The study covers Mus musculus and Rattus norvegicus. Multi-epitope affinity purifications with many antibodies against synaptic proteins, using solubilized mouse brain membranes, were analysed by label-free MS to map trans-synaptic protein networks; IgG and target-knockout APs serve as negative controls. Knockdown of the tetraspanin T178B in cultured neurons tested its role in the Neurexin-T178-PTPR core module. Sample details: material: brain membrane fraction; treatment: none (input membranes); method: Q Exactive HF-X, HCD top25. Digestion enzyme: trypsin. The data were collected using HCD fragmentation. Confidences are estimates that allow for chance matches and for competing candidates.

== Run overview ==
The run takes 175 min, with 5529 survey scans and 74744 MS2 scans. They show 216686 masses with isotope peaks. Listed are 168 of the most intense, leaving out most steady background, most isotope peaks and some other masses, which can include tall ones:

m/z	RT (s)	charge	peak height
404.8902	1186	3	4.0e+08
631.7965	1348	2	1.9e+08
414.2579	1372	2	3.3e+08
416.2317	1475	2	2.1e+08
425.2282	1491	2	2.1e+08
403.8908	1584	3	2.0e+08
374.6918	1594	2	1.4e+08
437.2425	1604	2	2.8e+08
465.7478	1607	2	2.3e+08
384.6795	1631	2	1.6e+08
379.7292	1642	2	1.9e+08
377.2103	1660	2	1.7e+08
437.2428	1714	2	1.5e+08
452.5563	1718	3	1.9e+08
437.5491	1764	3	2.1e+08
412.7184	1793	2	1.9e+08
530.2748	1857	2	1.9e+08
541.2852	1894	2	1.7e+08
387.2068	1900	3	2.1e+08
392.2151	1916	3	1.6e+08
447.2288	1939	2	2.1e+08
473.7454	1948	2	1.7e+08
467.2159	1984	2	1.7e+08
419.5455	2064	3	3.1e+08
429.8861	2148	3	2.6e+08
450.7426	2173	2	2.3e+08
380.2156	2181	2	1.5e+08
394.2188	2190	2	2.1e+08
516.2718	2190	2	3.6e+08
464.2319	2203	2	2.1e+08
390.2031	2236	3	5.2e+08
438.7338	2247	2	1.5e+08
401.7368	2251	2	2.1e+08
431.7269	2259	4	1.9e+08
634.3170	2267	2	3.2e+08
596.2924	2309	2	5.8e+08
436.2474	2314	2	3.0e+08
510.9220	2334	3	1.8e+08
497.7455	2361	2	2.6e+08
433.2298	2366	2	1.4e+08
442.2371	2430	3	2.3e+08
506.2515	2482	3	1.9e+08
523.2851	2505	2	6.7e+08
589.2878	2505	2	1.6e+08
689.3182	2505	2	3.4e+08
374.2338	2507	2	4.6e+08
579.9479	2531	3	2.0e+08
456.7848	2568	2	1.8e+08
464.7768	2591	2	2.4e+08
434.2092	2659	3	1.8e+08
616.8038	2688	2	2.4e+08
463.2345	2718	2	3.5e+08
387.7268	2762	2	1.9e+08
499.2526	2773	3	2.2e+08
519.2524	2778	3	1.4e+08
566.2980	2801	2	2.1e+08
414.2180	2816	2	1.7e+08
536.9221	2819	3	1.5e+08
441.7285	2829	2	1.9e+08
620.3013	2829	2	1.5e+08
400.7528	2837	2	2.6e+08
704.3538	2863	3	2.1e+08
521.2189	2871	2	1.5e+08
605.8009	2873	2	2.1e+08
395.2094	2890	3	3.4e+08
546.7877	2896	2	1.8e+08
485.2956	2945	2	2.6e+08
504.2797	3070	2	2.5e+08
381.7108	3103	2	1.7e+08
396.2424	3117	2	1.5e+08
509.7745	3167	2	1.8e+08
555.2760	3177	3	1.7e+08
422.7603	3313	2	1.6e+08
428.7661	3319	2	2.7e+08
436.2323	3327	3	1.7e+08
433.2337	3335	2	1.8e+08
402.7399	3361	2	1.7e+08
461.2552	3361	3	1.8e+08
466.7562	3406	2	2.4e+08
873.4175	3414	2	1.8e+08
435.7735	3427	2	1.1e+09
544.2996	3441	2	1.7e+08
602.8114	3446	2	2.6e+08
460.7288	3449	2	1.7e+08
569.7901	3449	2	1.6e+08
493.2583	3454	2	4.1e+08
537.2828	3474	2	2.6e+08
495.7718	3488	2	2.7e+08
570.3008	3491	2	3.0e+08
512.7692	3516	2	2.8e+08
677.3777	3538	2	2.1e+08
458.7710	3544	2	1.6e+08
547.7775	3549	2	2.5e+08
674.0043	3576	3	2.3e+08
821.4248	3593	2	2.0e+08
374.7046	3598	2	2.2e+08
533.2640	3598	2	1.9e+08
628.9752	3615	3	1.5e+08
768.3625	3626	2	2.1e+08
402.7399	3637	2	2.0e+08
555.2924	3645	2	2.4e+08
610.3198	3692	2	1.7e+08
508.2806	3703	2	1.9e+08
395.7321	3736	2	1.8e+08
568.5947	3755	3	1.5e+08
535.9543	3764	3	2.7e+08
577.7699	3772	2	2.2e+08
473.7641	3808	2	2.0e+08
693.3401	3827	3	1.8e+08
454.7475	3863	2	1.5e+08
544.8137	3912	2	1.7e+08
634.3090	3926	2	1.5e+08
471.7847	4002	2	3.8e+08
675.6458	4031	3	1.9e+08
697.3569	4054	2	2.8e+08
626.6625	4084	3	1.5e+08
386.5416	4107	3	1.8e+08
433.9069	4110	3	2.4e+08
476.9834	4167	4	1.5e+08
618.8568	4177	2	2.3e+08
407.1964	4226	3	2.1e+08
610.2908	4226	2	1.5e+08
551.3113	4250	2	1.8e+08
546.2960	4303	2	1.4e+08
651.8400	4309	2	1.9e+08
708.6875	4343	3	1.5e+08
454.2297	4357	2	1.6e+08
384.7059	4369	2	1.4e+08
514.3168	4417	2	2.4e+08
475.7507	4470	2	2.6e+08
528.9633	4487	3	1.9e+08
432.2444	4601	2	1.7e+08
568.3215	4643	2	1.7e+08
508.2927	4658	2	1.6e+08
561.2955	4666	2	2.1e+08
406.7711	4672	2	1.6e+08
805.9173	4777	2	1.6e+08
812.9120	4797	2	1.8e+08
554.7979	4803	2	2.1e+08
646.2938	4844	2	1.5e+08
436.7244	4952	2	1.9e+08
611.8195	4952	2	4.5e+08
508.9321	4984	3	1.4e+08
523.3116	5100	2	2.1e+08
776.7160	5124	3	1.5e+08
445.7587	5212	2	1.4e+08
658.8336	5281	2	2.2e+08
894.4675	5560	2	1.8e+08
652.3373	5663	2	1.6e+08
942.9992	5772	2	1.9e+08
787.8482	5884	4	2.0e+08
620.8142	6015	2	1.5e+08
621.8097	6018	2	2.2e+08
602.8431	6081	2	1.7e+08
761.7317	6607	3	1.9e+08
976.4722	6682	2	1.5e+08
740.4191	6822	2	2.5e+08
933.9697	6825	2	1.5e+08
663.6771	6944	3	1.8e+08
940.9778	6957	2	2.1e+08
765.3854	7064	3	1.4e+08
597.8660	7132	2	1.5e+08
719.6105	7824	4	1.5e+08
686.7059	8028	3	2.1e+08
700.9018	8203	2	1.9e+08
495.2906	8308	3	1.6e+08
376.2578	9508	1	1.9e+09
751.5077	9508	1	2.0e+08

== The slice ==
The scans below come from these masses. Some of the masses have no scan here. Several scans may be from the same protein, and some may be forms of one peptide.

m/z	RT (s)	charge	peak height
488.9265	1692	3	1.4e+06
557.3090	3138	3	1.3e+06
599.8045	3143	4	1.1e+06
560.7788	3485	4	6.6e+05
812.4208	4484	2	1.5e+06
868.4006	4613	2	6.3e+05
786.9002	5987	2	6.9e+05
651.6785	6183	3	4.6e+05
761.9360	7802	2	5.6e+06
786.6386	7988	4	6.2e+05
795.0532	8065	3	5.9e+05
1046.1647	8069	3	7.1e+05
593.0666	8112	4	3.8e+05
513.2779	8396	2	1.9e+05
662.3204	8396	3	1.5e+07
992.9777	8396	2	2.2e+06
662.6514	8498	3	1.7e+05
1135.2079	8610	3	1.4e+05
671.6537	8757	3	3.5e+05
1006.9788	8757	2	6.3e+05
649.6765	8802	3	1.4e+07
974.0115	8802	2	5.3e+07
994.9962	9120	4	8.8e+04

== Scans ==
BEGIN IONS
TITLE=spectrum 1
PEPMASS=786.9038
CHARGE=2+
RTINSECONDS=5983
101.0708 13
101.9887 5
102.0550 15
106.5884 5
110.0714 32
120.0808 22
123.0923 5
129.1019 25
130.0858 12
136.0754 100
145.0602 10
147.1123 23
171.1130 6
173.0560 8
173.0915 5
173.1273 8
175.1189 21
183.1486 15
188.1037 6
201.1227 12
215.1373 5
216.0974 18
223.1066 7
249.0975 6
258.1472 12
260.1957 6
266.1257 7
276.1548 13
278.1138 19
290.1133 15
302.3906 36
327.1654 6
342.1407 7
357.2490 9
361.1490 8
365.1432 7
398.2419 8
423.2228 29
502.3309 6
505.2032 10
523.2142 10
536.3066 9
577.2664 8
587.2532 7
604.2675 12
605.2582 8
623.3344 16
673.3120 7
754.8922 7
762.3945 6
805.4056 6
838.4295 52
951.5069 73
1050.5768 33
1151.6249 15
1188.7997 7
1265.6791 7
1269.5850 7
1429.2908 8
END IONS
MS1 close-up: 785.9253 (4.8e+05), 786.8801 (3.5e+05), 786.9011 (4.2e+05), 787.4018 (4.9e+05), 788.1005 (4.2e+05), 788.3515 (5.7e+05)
Fragment assignments: 101.0708 = imm Q, 102.0550 = imm E, 120.0808 = imm F, 129.1019 = y1-H2O+, 130.0858 = y1-NH3+, 136.0754 = imm Y, 145.0602 = b2+, 147.1123 = y1+, 173.1273 = internal-TV-CO, 188.1037 = internal-NT-CO, 201.1227 = internal-TV, 216.0974 = internal-NT, 258.1472 = y2-H2O+, 276.1548 = y2+, 278.1138 = internal-YN, 290.1133 = b3-H2O+, 365.1432 = internal-SYN, 423.2228 = y3+, 505.2032 = b5-H2O+, 523.2142 = b5+, 536.3066 = y4+, 604.2675 = b6-H2O+, 605.2582 = b6-NH3+, 623.3344 = y5+, 838.4295 = y7+, 951.5069 = y8+, 1050.5768 = y9+, 1151.6249 = y10+, 1265.6791 = y11+
Leading candidate: GSYNTVLSQSLFEK - 90%

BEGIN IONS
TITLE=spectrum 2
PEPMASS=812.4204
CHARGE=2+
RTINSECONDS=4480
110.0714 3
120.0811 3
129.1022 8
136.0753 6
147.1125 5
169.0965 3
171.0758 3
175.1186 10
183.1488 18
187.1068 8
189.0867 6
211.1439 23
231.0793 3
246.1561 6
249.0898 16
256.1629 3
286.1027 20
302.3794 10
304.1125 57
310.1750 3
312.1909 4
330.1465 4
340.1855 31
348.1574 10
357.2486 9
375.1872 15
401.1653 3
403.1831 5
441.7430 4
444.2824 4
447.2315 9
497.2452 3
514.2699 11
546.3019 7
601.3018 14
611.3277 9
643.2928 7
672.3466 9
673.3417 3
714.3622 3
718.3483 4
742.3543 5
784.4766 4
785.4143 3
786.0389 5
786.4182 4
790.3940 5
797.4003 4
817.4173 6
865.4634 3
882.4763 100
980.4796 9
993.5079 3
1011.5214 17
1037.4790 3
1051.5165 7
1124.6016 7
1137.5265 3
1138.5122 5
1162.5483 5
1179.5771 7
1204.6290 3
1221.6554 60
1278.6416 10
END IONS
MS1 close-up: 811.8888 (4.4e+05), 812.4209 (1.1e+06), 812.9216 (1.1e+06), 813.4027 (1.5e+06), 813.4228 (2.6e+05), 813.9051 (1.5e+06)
Fragment assignments: 171.0758 = b2-H2O+, 175.1186 = y1+, 183.1488 = internal-PL-CO, 189.0867 = b2+, 211.1439 = internal-PL, 286.1027 = b3-H2O+, 304.1125 = b3+, 340.1855 = internal-PLE, 375.1872 = a4+, 403.1831 = b4+, 441.7430 = y8++, 497.2452 = y4-NH3+, 514.2699 = y4+, 601.3018 = y5+, 611.3277 = y11++, 672.3466 = y6+, 673.3417 = y6+ isotope, 714.3622 = a7+, 742.3543 = b7+, 785.4143 = y7+, 865.4634 = y8-NH3+, 882.4763 = y8+, 993.5079 = y9-H2O+, 1011.5214 = y9+, 1124.6016 = y10+, 1204.6290 = y11-NH3+, 1221.6554 = y11+
Leading candidate: TSDVPLEPLASPNQR - 99%
Probably mixed in: M(ox)TVVQAYVGDVHYK/2 at m/z 813.40, with 147.1125 = y1+, 249.0898 = b2+, 310.1750 = y2+, 348.1574 = b3+, 447.2315 = b4+, 546.3019 = y4+, 718.3483 = y6+, 817.4173 = y7+, 980.4796 = y8+, 1051.5165 = y9+, 1179.5771 = b11+, 1278.6416 = y11+

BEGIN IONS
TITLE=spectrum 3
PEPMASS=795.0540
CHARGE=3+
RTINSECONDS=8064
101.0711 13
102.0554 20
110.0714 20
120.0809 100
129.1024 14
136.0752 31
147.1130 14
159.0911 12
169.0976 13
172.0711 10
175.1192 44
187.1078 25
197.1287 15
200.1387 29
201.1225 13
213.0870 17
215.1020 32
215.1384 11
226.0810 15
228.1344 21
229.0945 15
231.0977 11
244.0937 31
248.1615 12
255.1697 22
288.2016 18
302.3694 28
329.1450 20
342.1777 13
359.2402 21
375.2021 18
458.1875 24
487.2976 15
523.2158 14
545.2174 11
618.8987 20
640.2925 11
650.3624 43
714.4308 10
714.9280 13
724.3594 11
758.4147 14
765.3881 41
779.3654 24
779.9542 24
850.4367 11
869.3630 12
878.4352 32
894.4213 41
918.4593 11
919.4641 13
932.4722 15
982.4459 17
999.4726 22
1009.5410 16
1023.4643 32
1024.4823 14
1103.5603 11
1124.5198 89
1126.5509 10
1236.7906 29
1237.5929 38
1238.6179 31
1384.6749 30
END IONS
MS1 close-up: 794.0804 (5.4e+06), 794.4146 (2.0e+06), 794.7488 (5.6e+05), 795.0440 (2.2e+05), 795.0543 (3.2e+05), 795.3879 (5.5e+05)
Fragment assignments: 101.0711 = imm Q, 102.0554 = imm E, 120.0809 = imm F, 136.0752 = imm Y, 175.1192 = y1+, 187.1078 = a2+, 197.1287 = internal-IT-H2O, 200.1387 = internal-LN-CO, 201.1225 = internal-SL, 213.0870 = internal-TE-H2O, 215.1020 = b2+, 215.1384 = internal-IT, 226.0810 = internal-NE-H2O, 228.1344 = internal-LN, 229.0945 = internal-NN, 231.0977 = internal-TE, 244.0937 = internal-NE, 288.2016 = y2+, 329.1450 = b3+, 342.1777 = internal-LNN, 359.2402 = y3+, 375.2021 = internal-NLF, 458.1875 = b4+, 487.2976 = y4+, 545.2174 = b5+, 640.2925 = b6-H2O+, 650.3624 = y5+, 765.3881 = y6+, 869.3630 = b8-NH3+, 894.4213 = y7+, 982.4459 = b9-NH3+, 999.4726 = b9+, 1023.4643 = y8+, 1024.4823 = y8+ isotope, 1124.5198 = y9+, 1237.5929 = y10+, 1384.6749 = y11+
Leading candidate: S(fo)VNESLNNLFITEEDYQALR - 55%; (fo)-SVNESLNNLFITEEDYQALR - 25%

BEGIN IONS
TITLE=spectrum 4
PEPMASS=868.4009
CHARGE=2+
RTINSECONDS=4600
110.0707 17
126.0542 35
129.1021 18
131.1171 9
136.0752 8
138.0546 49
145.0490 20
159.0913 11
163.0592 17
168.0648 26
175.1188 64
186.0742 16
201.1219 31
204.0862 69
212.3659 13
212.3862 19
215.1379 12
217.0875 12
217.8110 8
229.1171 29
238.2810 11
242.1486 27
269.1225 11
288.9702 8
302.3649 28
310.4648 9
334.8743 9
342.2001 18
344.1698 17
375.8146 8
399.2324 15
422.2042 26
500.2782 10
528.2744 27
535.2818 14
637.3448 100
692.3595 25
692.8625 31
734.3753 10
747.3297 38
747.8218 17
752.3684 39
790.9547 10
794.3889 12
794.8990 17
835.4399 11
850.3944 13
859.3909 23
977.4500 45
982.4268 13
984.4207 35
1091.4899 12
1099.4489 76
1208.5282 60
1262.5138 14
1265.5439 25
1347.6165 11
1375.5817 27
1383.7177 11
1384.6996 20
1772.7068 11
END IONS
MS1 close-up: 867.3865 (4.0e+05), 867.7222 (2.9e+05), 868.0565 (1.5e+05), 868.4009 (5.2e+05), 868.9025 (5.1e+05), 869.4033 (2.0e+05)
Fragment assignments: 136.0752 = imm Y, 159.0913 = imm W, 175.1188 = y1+, 215.1379 = a2+, 344.1698 = y2-NH3+, 399.2324 = b3+, 500.2782 = a4+, 528.2744 = b4+, 637.3448 = y4+, 747.3297 = y11++, 747.8218 = y11++ isotope, 752.3684 = y5+, 859.3909 = parent-H2O++, 982.4268 = y7+, 984.4207 = b8+, 1099.4489 = b9+, 1208.5282 = y9+, 1262.5138 = b10+, 1347.6165 = a11+, 1375.5817 = b11+
Leading candidate: IEREPEDN(deam)DYLWR - 99%

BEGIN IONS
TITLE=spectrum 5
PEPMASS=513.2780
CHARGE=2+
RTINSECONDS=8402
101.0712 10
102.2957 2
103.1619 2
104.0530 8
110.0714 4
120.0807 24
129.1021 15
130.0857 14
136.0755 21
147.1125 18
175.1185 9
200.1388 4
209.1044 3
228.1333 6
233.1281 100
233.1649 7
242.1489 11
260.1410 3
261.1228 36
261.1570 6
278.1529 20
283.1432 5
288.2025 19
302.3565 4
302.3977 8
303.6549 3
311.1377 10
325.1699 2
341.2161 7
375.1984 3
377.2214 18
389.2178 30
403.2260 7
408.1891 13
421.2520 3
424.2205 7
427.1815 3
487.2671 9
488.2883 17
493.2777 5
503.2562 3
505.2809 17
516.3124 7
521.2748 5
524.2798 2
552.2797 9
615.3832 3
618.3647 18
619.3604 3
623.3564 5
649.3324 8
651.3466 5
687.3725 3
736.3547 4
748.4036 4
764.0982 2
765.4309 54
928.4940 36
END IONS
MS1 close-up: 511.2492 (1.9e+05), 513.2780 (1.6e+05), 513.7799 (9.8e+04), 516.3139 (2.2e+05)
Fragment assignments: 101.0712 = imm Q, 104.0530 = imm M, 120.0807 = imm F, 129.1021 = y1-H2O+, 130.0857 = y1-NH3+, 136.0755 = imm Y, 147.1125 = y1+, 200.1388 = internal-QV-CO, 228.1333 = internal-QV, 233.1281 = a2+, 233.1649 = internal-FI-CO, 242.1489 = internal-IQ, 260.1410 = y2-H2O+, 261.1228 = b2+, 261.1570 = internal-FI, 278.1529 = y2+, 283.1432 = internal-YF-CO, 311.1377 = internal-YF, 341.2161 = internal-IQV, 377.2214 = y3+, 389.2178 = internal-FIQ, 408.1891 = b3+, 424.2205 = internal-YFI, 487.2671 = y4-H2O+, 488.2883 = internal-FIQV, 493.2777 = a4+, 505.2809 = y4+, 521.2748 = b4+, 552.2797 = internal-YFIQ, 618.3647 = y5+, 619.3604 = y5+ isotope, 649.3324 = b5+, 748.4036 = b6+, 765.4309 = y6+, 928.4940 = y7+
Leading candidate: PYFIQVMK - 99%

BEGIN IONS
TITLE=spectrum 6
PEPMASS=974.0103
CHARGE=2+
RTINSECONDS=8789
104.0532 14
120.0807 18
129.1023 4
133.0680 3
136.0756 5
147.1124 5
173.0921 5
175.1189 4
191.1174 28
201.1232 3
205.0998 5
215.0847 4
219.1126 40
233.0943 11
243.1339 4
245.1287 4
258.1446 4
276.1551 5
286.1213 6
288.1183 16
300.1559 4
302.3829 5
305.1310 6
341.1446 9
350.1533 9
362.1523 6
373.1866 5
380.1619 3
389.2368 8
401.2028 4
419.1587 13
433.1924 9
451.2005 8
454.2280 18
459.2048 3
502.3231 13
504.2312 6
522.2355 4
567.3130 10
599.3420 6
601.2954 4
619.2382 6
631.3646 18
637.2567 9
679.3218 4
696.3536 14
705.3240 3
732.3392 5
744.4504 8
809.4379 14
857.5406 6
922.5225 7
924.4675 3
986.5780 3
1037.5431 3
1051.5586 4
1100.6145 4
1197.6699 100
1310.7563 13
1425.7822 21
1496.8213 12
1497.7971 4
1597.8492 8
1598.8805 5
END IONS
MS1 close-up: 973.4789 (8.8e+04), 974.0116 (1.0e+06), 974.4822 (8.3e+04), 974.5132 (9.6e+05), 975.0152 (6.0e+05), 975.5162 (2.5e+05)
Fragment assignments: 104.0532 = imm M, 120.0807 = imm F, 129.1023 = y1-H2O+, 147.1124 = y1+, 173.0921 = internal-TA, 191.1174 = a2+, 205.0998 = internal-MT-CO, 215.0847 = internal-MT-H2O, 219.1126 = b2+, 233.0943 = internal-MT, 243.1339 = internal-EL, 258.1446 = y2-H2O+, 276.1551 = y2+, 288.1183 = internal-TAD, 300.1559 = internal-ADL, 341.1446 = internal-PNE, 350.1533 = b3+, 362.1523 = internal-FMT-H2O, 380.1619 = internal-FMT, 389.2368 = y3+, 401.2028 = internal-TADL, 419.1587 = internal-MTAD, 433.1924 = b4-H2O+, 451.2005 = b4+, 454.2280 = internal-LPNE, 502.3231 = y4+, 504.2312 = b5-H2O+, 522.2355 = b5+, 567.3130 = internal-PNELI, 599.3420 = y10++, 631.3646 = y5+, 696.3536 = internal-PNELIE, 732.3392 = b7-H2O+, 744.4504 = y6+, 857.5406 = y7+, 986.5780 = y8+, 1100.6145 = y9+, 1197.6699 = y10+, 1310.7563 = y11+, 1425.7822 = y12+, 1496.8213 = y13+
Leading candidate: AFMTADLPNELIELLEK - 99%

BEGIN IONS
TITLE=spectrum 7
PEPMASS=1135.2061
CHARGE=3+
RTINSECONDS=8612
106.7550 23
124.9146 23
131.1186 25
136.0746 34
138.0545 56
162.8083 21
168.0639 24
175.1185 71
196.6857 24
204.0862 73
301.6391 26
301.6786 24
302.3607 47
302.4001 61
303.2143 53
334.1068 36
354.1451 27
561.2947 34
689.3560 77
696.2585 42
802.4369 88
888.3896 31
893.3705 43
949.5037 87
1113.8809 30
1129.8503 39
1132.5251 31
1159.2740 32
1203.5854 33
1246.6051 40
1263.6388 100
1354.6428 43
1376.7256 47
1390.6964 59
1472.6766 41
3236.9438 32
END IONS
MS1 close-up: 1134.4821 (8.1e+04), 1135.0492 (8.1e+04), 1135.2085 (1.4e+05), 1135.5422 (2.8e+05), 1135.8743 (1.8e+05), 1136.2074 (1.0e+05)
Fragment assignments: 136.0746 = imm Y, 175.1185 = y1+, 303.2143 = y2+, 334.1068 = b3+, 561.2947 = y4+, 689.3560 = y5+, 696.2585 = b6+, 802.4369 = y6+, 893.3705 = b16++, 949.5037 = y7+, 1246.6051 = y20++, 1263.6388 = y9+, 1354.6428 = y22++, 1376.7256 = y10+
Leading candidate: DAM(ox)QYASESKDTELAEELLQWFLQEEKR - 90%

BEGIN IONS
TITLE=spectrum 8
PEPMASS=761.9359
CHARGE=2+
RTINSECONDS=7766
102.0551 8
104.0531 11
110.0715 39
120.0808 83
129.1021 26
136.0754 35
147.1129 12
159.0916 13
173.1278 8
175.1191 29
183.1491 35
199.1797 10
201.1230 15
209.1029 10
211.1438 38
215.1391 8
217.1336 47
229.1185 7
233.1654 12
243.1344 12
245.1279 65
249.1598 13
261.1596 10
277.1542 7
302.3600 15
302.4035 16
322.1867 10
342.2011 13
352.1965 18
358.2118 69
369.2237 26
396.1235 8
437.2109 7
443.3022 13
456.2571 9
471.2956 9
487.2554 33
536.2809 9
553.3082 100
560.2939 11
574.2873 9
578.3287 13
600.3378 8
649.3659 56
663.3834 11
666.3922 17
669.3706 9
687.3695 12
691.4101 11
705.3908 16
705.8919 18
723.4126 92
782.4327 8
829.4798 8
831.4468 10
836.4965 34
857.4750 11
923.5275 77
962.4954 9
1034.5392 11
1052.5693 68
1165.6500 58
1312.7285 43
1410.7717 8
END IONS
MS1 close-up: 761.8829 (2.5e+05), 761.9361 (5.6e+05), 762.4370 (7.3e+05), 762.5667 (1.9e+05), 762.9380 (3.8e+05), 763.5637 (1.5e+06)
Fragment assignments: 102.0551 = imm E, 120.0808 = imm F, 173.1278 = internal-SL-CO, 175.1191 = y1+, 183.1491 = a2+, 201.1230 = internal-SL, 211.1438 = b2+, 215.1391 = internal-LE-CO, 217.1336 = internal-PF-CO, 233.1654 = internal-FL-CO, 243.1344 = internal-LE, 245.1279 = internal-PF, 261.1596 = internal-FL, 352.1965 = y3-NH3+, 358.2118 = b3+, 369.2237 = y3+, 443.3022 = a4+, 456.2571 = y4+, 471.2956 = b4+, 487.2554 = internal-PFLE, 536.2809 = y5-NH3+, 553.3082 = y5+, 574.2873 = internal-PFLES, 600.3378 = b5+, 649.3659 = y6-NH3+, 666.3922 = y6+, 687.3695 = b6+, 705.3908 = y13++, 705.8919 = y13++ isotope, 723.4126 = y7+, 829.4798 = a8+, 836.4965 = y8+, 857.4750 = b8+, 923.5275 = y9+, 1052.5693 = y10+, 1165.6500 = y11+, 1312.7285 = y12+
Leading candidate: IPFLESLGLPSPPR - 99%

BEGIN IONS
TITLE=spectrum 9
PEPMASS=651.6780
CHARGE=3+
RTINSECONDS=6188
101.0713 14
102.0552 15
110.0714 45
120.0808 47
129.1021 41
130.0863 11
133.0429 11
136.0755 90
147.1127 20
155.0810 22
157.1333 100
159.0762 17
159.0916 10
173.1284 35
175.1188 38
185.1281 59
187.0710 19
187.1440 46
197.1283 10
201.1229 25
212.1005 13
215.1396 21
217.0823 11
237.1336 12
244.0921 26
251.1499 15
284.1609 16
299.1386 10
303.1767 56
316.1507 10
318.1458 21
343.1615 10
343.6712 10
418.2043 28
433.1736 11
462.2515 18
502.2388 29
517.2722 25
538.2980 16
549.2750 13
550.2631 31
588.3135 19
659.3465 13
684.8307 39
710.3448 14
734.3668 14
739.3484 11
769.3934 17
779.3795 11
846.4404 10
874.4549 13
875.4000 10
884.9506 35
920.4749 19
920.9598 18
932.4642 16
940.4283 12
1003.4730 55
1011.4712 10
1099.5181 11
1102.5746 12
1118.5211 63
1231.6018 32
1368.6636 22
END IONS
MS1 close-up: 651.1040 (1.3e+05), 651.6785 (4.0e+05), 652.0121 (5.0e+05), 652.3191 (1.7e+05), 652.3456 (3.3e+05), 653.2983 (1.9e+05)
Fragment assignments: 101.0713 = imm Q, 110.0714 = imm H, 136.0755 = imm Y, 157.1333 = a2+, 159.0762 = internal-AS, 175.1188 = y1+, 185.1281 = b2+, 187.1440 = internal-TL-CO, 197.1283 = internal-TL-H2O, 215.1396 = internal-TL, 237.1336 = internal-VH, 244.0921 = internal-DGA, 251.1499 = internal-HL, 303.1767 = y3+, 343.1615 = internal-AVDG, 418.2043 = y4+, 517.2722 = y5+, 588.3135 = y6+, 659.3465 = y7+, 684.8307 = y13++, 734.3668 = y14++, 769.3934 = y8-H2O+, 884.9506 = y17++, 920.4749 = y18++, 932.4642 = y9-H2O+, 1118.5211 = y11+, 1231.6018 = y12+, 1368.6636 = y13+
Leading candidate: LASTLVHLGE(-h2o)YQAAVDGAR - 40%

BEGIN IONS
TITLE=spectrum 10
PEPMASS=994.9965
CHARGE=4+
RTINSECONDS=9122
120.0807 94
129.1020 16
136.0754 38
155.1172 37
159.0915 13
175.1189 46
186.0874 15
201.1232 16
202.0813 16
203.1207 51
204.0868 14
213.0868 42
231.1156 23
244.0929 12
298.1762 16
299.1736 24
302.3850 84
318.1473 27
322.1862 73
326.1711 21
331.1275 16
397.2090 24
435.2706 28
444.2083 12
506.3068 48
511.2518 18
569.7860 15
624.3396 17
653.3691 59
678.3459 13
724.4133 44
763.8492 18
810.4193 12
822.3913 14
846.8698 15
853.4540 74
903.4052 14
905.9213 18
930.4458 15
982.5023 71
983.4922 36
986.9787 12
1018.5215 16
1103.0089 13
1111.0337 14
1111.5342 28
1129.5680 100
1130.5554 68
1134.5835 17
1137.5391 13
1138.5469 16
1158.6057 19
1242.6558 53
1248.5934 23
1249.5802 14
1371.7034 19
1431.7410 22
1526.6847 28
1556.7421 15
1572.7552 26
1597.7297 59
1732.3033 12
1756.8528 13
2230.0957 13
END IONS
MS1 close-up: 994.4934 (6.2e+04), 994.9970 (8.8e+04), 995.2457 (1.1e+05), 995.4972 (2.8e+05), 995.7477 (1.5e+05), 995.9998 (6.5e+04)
Fragment assignments: 120.0807 = imm F, 136.0754 = imm Y, 175.1189 = y1+, 186.0874 = internal-AN, 201.1232 = internal-IS, 202.0813 = internal-SN, 203.1207 = a2+, 213.0868 = internal-PD, 231.1156 = b2+, 244.0929 = internal-NE, 299.1736 = internal-IAN, 322.1862 = y2+, 326.1711 = internal-PDI, 331.1275 = internal-SNE, 397.2090 = internal-APDI, 435.2706 = y3+, 444.2083 = internal-ISNE, 506.3068 = y4+, 511.2518 = internal-PDIAN, 624.3396 = internal-PDIANI, 653.3691 = y5+, 724.4133 = y6+, 763.8492 = b12++, 853.4540 = y7+, 982.5023 = y8+, 983.4922 = y17-H2O++, 1111.0337 = b19++, 1111.5342 = b19++ isotope, 1129.5680 = y9+, 1130.5554 = y9+ isotope, 1137.5391 = b20-H2O++, 1242.6558 = y10+, 1248.5934 = b10+, 1249.5802 = b10+ isotope, 1371.7034 = y11+, 1526.6847 = b12+, 1572.7552 = y13+, 1597.7297 = b13+
Leading candidate: VMEYINRLDNYDAPDIANIAISNELFEEAFAIFR - 99%

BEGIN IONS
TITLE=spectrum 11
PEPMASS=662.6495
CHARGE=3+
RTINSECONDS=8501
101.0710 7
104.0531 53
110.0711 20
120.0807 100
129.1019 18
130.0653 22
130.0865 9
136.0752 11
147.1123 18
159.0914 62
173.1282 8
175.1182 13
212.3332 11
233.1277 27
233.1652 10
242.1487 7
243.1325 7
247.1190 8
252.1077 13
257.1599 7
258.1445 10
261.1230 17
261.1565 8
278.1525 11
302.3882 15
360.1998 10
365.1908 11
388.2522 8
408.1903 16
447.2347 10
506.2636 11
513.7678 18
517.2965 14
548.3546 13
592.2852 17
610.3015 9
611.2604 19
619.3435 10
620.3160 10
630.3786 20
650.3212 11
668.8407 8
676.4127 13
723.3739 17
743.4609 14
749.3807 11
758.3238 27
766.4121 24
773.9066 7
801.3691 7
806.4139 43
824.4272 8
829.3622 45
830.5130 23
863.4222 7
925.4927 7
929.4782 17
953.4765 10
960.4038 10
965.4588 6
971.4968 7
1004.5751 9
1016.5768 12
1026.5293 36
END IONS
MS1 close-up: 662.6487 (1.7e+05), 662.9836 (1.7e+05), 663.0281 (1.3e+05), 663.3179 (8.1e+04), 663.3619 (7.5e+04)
Fragment assignments: 104.0531 = imm M, 110.0711 = imm H, 120.0807 = imm F, 129.1019 = y1-H2O+, 130.0865 = y1-NH3+, 136.0752 = imm Y, 147.1123 = y1+, 233.1652 = internal-FI-CO, 243.1325 = internal-IQ(deam), 252.1077 = b2+, 261.1230 = y2-NH3+, 261.1565 = internal-FI, 278.1525 = y2+, 365.1908 = b3+, 408.1903 = internal-PYF, 506.2636 = y4+, 513.7678 = y8++, 611.2604 = b5+, 619.3435 = y5+, 650.3212 = internal-PYFIQ(deam), 749.3807 = y6-NH3+, 758.3238 = b6+, 766.4121 = y6+, 801.3691 = a7+, 829.3622 = b7+, 929.4782 = y7+, 960.4038 = b8+, 1026.5293 = y8+
Leading candidate: HNIMDFAMPYFIQ(deam)VMK - 98%

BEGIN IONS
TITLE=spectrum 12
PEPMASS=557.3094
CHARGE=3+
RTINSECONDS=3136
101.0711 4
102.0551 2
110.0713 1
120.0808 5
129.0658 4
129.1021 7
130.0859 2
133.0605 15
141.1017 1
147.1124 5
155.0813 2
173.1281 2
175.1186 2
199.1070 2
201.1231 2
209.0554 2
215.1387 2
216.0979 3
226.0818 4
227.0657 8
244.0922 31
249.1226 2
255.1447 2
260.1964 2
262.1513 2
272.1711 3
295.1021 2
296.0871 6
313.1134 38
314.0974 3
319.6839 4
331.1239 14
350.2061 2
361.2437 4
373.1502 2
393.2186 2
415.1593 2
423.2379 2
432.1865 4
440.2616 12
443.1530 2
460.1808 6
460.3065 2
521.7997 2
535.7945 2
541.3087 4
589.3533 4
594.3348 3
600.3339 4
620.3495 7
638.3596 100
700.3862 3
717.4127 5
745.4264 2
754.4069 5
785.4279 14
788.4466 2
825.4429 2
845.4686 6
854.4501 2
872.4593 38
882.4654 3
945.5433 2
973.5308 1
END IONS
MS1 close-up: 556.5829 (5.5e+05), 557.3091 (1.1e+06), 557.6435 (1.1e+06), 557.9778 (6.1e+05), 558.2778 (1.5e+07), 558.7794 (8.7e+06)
Fragment assignments: 101.0711 = imm Q, 102.0551 = imm E, 129.1021 = y1-H2O+, 130.0859 = y1-NH3+, 147.1124 = y1+, 260.1964 = y2+, 350.2061 = y6-H2O++, 361.2437 = y3+, 423.2379 = y8++, 460.3065 = y4+, 535.7945 = y11++, 589.3533 = y5+, 600.3339 = b5+, 700.3862 = y6-NH3+, 717.4127 = y6+, 754.4069 = b7+, 788.4466 = y7+, 825.4429 = b8+, 845.4686 = y8+, 882.4654 = b9+, 973.5308 = y10+
Leading candidate: KTLQEPGAGAQEVTLK - 90%

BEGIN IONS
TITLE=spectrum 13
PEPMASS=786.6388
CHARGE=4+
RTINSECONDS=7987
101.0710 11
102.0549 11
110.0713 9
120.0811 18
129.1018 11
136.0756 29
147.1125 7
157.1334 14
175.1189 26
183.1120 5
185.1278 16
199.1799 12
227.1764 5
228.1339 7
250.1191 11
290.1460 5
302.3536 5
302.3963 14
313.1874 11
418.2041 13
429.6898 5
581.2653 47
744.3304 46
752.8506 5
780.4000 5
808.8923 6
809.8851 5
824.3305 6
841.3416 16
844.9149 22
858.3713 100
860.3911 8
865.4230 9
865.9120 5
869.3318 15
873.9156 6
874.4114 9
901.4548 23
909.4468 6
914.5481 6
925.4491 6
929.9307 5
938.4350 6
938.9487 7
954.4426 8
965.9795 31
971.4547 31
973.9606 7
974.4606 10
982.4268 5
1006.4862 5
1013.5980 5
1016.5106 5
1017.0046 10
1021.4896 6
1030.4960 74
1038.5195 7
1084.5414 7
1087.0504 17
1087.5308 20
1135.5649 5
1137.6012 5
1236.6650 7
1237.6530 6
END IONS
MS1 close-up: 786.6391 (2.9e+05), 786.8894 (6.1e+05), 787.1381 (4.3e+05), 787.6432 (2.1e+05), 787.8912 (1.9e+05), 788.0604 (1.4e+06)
Fragment assignments: 101.0710 = imm Q, 102.0549 = imm E, 110.0713 = imm H, 136.0756 = imm Y, 157.1334 = a2+, 175.1189 = y1+, 185.1278 = b2+, 199.1799 = internal-LI-CO, 227.1764 = internal-LI, 228.1339 = internal-IN, 290.1460 = y2+, 313.1874 = b3+, 418.2041 = y3+, 429.6898 = y6++, 581.2653 = y4+, 744.3304 = y5+, 780.4000 = b14++, 841.3416 = y6-NH3+, 844.9149 = b15++, 858.3713 = y6+, 901.4548 = b16++, 909.4468 = b23+++, 925.4491 = b8+, 954.4426 = y15++, 965.9795 = b17++, 971.4547 = y7+, 1021.4896 = b9-NH3+, 1030.4960 = b18++, 1038.5195 = b9+, 1084.5414 = y8+, 1087.0504 = b19++, 1137.6012 = b10+, 1236.6650 = b11+, 1237.6530 = b11+ isotope
Leading candidate: LAQMC(pam)GLHIVVHADELEELINYYQDR - 70%

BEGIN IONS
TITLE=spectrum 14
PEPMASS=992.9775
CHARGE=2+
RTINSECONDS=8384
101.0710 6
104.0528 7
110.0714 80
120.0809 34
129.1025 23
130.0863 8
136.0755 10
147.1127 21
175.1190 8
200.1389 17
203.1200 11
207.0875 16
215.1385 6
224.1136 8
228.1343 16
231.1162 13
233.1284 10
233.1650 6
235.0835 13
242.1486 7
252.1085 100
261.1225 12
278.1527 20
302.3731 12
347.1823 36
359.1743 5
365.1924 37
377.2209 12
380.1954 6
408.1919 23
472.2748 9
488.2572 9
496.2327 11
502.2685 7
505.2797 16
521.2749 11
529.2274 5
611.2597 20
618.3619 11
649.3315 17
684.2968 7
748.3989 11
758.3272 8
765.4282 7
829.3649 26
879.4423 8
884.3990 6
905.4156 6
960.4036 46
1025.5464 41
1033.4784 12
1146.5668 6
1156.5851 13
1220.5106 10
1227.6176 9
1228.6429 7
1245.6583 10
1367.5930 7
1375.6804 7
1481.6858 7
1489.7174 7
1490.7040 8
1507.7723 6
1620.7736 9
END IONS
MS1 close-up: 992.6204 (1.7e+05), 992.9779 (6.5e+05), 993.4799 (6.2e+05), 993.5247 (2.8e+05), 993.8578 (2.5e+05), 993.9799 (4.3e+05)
Relative to scan 11, this peptide measures about 0.99 Da lighter. The peaks in common include that scan's b2+, b3+, b5+, b6+, b7+, b8+, y1+ and y2+. Shifted by that mass: that scan's y4+ to 505.2797, y5+ to 618.3619, y6+ to 765.4282, y8+ to 1025.5464.
Fragment assignments: 101.0710 = imm Q, 104.0528 = imm M, 110.0714 = imm H, 120.0809 = imm F, 129.1025 = y1-H2O+, 130.0863 = y1-NH3+, 136.0755 = imm Y, 147.1127 = y1+, 200.1389 = internal-NI-CO, 203.1200 = internal-VM-CO, 224.1136 = a2+, 228.1343 = internal-NI, 231.1162 = internal-VM, 233.1284 = internal-PY-CO, 235.0835 = b2-NH3+, 242.1486 = internal-IQ, 252.1085 = b2+, 261.1225 = internal-PY, 278.1527 = y2+, 347.1823 = b3-H2O+, 359.1743 = internal-NIM, 365.1924 = b3+, 377.2209 = y3+, 408.1919 = internal-PYF, 488.2572 = y4-NH3+, 496.2327 = b4+, 505.2797 = y4+, 521.2749 = internal-PYFI, 529.2274 = b9++, 611.2597 = b5+, 618.3619 = y5+, 649.3315 = internal-PYFIQ, 684.2968 = b11++, 748.3989 = y6-NH3+, 758.3272 = b6+, 765.4282 = y6+, 829.3649 = b7+, 960.4036 = b8+, 1025.5464 = y8+, 1156.5851 = y9+, 1220.5106 = b10+, 1227.6176 = y10+, 1367.5930 = b11+, 1489.7174 = y12+, 1490.7040 = y12+ isotope
Leading candidate: HNIMDFAMPYFIQVMK - 99%

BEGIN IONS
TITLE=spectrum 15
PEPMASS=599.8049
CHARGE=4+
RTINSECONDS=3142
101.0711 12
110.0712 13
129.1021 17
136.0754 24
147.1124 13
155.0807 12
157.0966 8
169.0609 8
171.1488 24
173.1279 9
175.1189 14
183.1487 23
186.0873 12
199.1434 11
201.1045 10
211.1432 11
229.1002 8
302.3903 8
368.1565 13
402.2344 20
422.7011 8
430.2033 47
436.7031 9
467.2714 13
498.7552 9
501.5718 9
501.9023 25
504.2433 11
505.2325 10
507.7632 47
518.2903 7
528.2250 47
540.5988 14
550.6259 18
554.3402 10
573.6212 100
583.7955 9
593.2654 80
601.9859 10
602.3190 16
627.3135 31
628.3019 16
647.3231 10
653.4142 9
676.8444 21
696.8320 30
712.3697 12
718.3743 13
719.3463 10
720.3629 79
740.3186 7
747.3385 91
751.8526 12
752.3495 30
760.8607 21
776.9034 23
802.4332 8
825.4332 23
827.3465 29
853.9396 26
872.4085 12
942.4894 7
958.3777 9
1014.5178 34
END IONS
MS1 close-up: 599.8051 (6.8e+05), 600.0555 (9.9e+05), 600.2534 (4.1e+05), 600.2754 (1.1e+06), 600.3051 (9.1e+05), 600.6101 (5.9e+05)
Fragment assignments: 110.0712 = imm H, 129.1021 = y1-H2O+, 136.0754 = imm Y, 147.1124 = y1+, 155.0807 = internal-PG, 183.1487 = internal-PL-CO, 211.1432 = internal-PL, 402.2344 = y4+, 422.7011 = b8++, 430.2033 = b4+, 550.6259 = y16+++, 583.7955 = y11++, 593.2654 = b5+, 601.9859 = y18+++, 602.3190 = y6+, 627.3135 = y12++, 676.8444 = y13++, 719.3463 = b14-NH3++, 720.3629 = y14++, 747.3385 = b7+, 776.9034 = y15++, 825.4332 = y16++, 853.9396 = y17++, 942.4894 = y9+
Leading candidate: RASDYPGPLSVSSHSRPEAPGTK - 99%

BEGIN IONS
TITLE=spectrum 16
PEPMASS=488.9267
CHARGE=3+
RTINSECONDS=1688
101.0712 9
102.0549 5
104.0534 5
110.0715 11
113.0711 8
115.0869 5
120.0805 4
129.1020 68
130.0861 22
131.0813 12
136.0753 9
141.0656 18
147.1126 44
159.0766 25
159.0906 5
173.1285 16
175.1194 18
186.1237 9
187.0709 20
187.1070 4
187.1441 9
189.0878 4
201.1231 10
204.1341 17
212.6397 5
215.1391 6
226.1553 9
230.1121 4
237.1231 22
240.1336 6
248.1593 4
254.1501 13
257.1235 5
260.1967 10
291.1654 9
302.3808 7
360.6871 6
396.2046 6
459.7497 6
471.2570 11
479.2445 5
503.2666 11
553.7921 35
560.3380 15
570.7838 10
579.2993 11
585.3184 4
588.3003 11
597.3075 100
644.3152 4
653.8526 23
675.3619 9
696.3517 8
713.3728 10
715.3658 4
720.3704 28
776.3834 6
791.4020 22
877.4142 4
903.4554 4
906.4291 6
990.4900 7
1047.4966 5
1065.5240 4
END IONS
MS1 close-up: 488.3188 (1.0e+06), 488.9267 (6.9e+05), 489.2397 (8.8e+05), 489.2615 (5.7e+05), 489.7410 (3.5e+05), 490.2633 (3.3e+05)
Fragment assignments: 129.1020 = y1-H2O+, 130.0861 = y1-NH3+, 131.0813 = a2+, 141.0656 = b2-H2O+, 147.1126 = y1+, 159.0766 = b2+, 173.1285 = internal-IS-CO, 186.1237 = y2-H2O+, 187.1070 = y2-NH3+, 187.1441 = internal-TI-CO, 189.0878 = internal-ST, 201.1231 = internal-IS, 204.1341 = y2+, 215.1391 = internal-TI, 254.1501 = b3-H2O+, 291.1654 = y3+, 459.7497 = y9++, 479.2445 = y5+, 503.2666 = y10++, 553.7921 = y11++, 579.2993 = b12-NH3++, 588.3003 = y12-H2O++, 597.3075 = y12++, 653.8526 = y13++, 675.3619 = y7+
Leading candidate: GTISTSSRPVSTSGK - 99%

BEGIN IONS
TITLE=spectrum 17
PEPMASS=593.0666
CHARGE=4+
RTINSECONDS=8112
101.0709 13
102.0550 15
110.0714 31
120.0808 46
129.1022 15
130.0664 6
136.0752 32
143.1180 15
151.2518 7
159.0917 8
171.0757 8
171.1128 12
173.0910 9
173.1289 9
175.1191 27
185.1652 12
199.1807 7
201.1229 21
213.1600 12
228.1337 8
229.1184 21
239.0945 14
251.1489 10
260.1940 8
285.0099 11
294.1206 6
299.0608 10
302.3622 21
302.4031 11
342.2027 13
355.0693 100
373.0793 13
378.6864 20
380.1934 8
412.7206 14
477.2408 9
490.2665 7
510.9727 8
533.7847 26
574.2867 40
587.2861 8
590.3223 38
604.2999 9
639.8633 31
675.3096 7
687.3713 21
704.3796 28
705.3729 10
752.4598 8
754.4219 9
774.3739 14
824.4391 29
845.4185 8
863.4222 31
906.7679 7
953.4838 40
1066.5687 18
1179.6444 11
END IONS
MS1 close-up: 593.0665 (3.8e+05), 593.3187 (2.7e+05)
Fragment assignments: 102.0550 = imm E, 110.0714 = imm H, 120.0808 = imm F, 143.1180 = internal-AV-CO, 171.1128 = internal-AV, 175.1191 = y1+, 185.1652 = internal-VL-CO, 201.1229 = internal-VQ(deam)-CO, 213.1600 = internal-VL, 228.1337 = internal-NL, 229.1184 = internal-VQ(deam), 251.1489 = internal-HI, 342.2027 = internal-Q(deam)VL, 380.1934 = internal-IEH, 412.7206 = y7++, 477.2408 = y8++, 490.2665 = b4+, 533.7847 = y9++, 574.2867 = y5+, 587.2861 = b5-NH3+, 590.3223 = y10++, 604.2999 = b5+, 639.8633 = y11++, 687.3713 = y6+, 704.3796 = y12++, 705.3729 = b6+, 774.3739 = b7-H2O+, 824.4391 = y7+, 845.4185 = b8-H2O+, 863.4222 = b8+, 953.4838 = y8+, 1066.5687 = y9+, 1179.6444 = y10+
Leading candidate: KFDVNTSAVQ(deam)VLIEHIGNLDR - 40%

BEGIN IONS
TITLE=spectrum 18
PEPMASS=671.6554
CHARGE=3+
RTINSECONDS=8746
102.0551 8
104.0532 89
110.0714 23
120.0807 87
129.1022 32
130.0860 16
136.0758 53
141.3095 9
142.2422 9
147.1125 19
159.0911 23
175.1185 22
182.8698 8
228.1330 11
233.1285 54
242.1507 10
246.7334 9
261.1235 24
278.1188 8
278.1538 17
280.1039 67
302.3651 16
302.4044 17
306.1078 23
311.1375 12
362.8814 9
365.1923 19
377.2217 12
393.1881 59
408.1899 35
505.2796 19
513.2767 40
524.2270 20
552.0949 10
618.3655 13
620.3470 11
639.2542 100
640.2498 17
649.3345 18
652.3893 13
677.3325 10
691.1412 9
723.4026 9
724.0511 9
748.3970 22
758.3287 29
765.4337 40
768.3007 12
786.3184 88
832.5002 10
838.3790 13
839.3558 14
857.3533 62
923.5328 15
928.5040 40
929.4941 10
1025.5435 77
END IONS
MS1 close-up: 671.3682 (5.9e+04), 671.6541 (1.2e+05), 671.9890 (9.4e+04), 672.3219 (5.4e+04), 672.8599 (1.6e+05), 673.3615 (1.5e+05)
Compared with scan 14, the neutral mass is about 28.00 Da heavier. The peaks in common include scan 14's y1+, y2+, y3+, y4+, y5+, y6+ and y8+. Shifted by that mass: scan 14's b2+ to 280.1039, b3+ to 393.1881, b4+ to 524.2270, b5+ to 639.2542, b6+ to 786.3184.
Fragment assignments: 104.0532 = imm M, 110.0714 = imm H, 120.0807 = imm F, 129.1022 = y1-H2O+, 130.0860 = y1-NH3+, 136.0758 = imm Y, 147.1125 = y1+, 228.1330 = internal-NI, 242.1507 = internal-IQ, 261.1235 = y2-NH3+, 278.1538 = y2+, 280.1039 = b2+, 311.1375 = internal-YF, 365.1923 = a3+, 377.2217 = y3+, 393.1881 = b3+, 408.1899 = internal-PYF, 505.2796 = y4+, 513.2767 = y8++, 524.2270 = b4+, 618.3655 = y5+, 639.2542 = b5+, 640.2498 = b5+ isotope, 649.3345 = internal-PYFIQ, 748.3970 = y6-NH3+, 758.3287 = a6+, 765.4337 = y6+, 786.3184 = b6+, 839.3558 = b7-H2O+, 857.3533 = b7+, 928.5040 = y7+, 929.4941 = y7+ isotope, 1025.5435 = y8+
Leading candidate: (fo)-HNIMDFAMPYFIQVMK - 85%

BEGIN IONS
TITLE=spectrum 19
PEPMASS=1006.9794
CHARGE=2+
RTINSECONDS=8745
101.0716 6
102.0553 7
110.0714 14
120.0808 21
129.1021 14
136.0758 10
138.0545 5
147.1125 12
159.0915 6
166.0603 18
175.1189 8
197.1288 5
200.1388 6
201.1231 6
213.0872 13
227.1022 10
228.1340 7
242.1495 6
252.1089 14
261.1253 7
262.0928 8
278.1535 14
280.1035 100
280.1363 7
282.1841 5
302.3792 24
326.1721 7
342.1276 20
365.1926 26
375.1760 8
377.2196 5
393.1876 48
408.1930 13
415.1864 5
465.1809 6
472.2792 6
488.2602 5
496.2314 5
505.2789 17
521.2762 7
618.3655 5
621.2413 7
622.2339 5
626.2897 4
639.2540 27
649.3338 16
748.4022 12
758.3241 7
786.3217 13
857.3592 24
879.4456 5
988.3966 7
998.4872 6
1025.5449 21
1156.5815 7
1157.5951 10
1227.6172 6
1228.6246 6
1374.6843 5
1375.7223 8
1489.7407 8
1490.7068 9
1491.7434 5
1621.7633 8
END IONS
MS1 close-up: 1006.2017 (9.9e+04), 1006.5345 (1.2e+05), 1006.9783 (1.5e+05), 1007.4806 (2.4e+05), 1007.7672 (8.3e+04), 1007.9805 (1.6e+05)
The same neutral mass as scan 18, in a different charge state and at about the same time. Recurring here: scan 18's b6+, b7+, y1+, y2+, y3+, y4+, y5+ and y8+.
Fragment assignments: 101.0716 = imm Q, 110.0714 = imm H, 120.0808 = imm F, 129.1021 = y1-H2O+, 136.0758 = imm Y, 147.1125 = y1+, 166.0603 = b1+, 200.1388 = internal-NI-CO, 228.1340 = internal-NI, 242.1495 = internal-IQ, 252.1089 = a2+, 261.1253 = y2-NH3+, 262.0928 = b2-H2O+, 278.1535 = y2+, 280.1035 = b2+, 365.1926 = a3+, 375.1760 = b3-H2O+, 377.2196 = y3+, 393.1876 = b3+, 408.1930 = internal-PYF, 465.1809 = internal-MDFA, 505.2789 = y4+, 521.2762 = internal-PYFI, 618.3655 = y5+, 621.2413 = b5-H2O+, 622.2339 = b5-NH3+, 639.2540 = b5+, 649.3338 = internal-PYFIQ, 748.4022 = y6-NH3+, 758.3241 = a6+, 786.3217 = b6+, 857.3592 = b7+, 988.3966 = b8+, 1025.5449 = y8+, 1156.5815 = y9+, 1227.6172 = y10+, 1228.6246 = y10+ isotope, 1374.6843 = y11+
Leading candidate: (fo)-HNIMDFAMPYFIQVMK - 90%

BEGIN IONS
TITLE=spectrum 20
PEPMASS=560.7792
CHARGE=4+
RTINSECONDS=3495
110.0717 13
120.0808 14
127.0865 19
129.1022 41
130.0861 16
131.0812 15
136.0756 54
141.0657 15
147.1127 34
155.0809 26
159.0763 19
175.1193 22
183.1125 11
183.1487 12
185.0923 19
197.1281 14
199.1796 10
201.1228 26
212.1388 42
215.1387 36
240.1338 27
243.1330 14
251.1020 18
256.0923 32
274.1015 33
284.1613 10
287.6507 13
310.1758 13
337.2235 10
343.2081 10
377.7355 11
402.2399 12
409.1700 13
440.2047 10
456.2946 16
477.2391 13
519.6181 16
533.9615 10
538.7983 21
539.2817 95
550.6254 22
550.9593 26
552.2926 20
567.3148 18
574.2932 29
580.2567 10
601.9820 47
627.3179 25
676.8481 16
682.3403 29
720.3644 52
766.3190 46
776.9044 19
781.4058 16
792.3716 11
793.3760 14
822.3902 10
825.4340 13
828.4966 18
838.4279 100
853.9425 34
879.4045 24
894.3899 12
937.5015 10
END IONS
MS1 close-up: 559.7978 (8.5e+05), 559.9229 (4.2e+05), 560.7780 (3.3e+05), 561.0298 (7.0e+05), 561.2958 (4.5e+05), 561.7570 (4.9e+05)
Against scan 15, the neutral mass is about 156.10 Da lighter. The peaks in common include scan 15's y12++, y13++, y14++, y15++, y16++, y16+++, y17++ and y18+++. Shifted by that mass: scan 15's b4+ to 274.1015 (b3+ here).
Fragment assignments: 110.0717 = imm H, 127.0865 = internal-PG-CO, 129.1022 = y1-H2O+, 130.0861 = y1-NH3+, 131.0812 = a2+, 136.0756 = imm Y, 141.0657 = b2-H2O+, 147.1127 = y1+, 155.0809 = internal-PG, 159.0763 = b2+, 183.1125 = internal-LS-H2O, 201.1228 = internal-LS, 256.0923 = b3-H2O+, 274.1015 = b3+, 550.6254 = y16+++, 550.9593 = y16+++ isotope, 601.9820 = y18+++, 627.3179 = y12++, 676.8481 = y13++, 682.3403 = y7-NH3+, 720.3644 = y14++, 776.9044 = y15++, 825.4340 = y16++, 853.9425 = y17++
Leading candidate: ASDYPGPLSVSSHSRPEAPGTK - 99%

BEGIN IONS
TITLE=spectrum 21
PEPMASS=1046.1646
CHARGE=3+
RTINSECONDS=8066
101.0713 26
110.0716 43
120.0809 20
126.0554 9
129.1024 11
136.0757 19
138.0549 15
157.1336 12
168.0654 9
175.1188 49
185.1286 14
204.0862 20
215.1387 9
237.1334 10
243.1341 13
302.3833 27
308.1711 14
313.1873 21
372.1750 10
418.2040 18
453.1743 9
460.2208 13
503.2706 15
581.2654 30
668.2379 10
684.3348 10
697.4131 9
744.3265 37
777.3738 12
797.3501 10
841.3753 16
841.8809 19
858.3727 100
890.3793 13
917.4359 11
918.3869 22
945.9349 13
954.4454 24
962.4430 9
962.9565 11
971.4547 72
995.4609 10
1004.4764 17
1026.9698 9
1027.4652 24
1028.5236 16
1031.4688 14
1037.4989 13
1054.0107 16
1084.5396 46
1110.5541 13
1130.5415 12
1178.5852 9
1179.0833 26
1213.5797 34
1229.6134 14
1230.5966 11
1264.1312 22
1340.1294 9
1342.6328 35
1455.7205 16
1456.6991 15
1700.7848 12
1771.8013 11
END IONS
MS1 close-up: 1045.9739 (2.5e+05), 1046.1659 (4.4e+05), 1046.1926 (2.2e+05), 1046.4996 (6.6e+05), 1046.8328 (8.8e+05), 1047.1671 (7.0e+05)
Fragment assignments: 101.0713 = imm Q, 110.0716 = imm H, 136.0757 = imm Y, 157.1336 = a2+, 175.1188 = y1+, 185.1286 = b2+, 215.1387 = internal-EL-CO, 237.1334 = internal-VH, 243.1341 = internal-EL, 308.1711 = internal-GLH, 313.1873 = b3+, 372.1750 = internal-ELE, 418.2040 = y3+, 453.1743 = internal-HADE, 460.2208 = b4+, 581.2654 = y4+, 668.2379 = b6+, 744.3265 = y5+, 841.3753 = b15++, 841.8809 = y13-NH3++, 858.3727 = y6+, 890.3793 = a8+, 918.3869 = b8+, 945.9349 = y15-NH3++, 954.4454 = y15++, 962.4430 = b17++, 962.9565 = b17++ isotope, 971.4547 = y7+, 995.4609 = y16-NH3++, 1026.9698 = b18++, 1031.4688 = b9+, 1084.5396 = y8+, 1130.5415 = b10+, 1178.5852 = y19++, 1213.5797 = y9+, 1229.6134 = b11+, 1230.5966 = b11+ isotope, 1342.6328 = y10+, 1455.7205 = y11+
Leading candidate: LAQM(ox)C(triox)GLHIVVHADELEELINYYQDR - 85%

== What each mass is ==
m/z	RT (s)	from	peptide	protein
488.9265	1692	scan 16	GTISTSSRPVSTSGK	Mycbp2
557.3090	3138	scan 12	KTLQEPGAGAQEVTLK	Fam171a1
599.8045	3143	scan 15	RASDYPGPLSVSSHSRPEAPGTK	Fam171a1
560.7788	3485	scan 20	ASDYPGPLSVSSHSRPEAPGTK	Fam171a1
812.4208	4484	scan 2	TSDVPLEPLASPNQR	Fam171a1
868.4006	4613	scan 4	IEREPEDN(deam)DYLWR	Slc4a4
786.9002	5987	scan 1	GSYNTVLSQSLFEK	Fam171a1
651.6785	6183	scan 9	LASTLVHLGE(-h2o)YQAAVDGAR (only a guess)	Cltc, if the peptide is right
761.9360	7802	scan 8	IPFLESLGLPSPPR	Slc4a4
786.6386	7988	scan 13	LAQMC(pam)GLHIVVHADELEELINYYQDR (uncertain)	Cltc, if the peptide is right
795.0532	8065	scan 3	S(fo)VNESLNNLFITEEDYQALR (uncertain)	Cltc, if the peptide is right
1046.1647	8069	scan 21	LAQM(ox)C(triox)GLHIVVHADELEELINYYQDR	Cltc
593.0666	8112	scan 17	KFDVNTSAVQ(deam)VLIEHIGNLDR (only a guess)	Cltc, if the peptide is right
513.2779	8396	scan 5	PYFIQVMK	Cltc
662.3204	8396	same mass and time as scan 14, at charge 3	HNIMDFAMPYFIQVMK	Cltc
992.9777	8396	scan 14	HNIMDFAMPYFIQVMK	Cltc
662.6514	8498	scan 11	HNIMDFAMPYFIQ(deam)VMK	Cltc
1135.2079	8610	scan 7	DAM(ox)QYASESKDTELAEELLQWFLQEEKR	Cltc
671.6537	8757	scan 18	(fo)-HNIMDFAMPYFIQVMK	Cltc
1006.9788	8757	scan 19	(fo)-HNIMDFAMPYFIQVMK	Cltc
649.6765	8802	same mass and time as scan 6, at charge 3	AFMTADLPNELIELLEK	Cltc
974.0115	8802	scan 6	AFMTADLPNELIELLEK	Cltc
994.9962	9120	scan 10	VMEYINRLDNYDAPDIANIAISNELFEEAFAIFR	Cltc

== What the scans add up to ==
- Scans 1, 2, 12, 15 and 20: 5 peptides of Family with sequence similarity 171, member A1 (Fam171a1, A2ATK9). These scans cover residues 22-37, 369-391, 487-500 and 839-853 of its 892 residues.
- Scans 4 and 8: 2 peptides of Anion exchange protein (Slc4a4, E9Q8N8). These scans cover residues 1050-1063 and 1074-1086 of its 1094 residues.
- Scans 5, 6, 7, 10, 11, 14, 18, 19 and 21: 6 peptides of Clathrin heavy chain 1 (Cltc, Q68FD5). These scans cover residues 994-1010, 1040-1073, 1268-1293, 1536-1563 and 1589-1604 of its 1675 residues. Scans 3, 9, 13 and 17 may belong here too.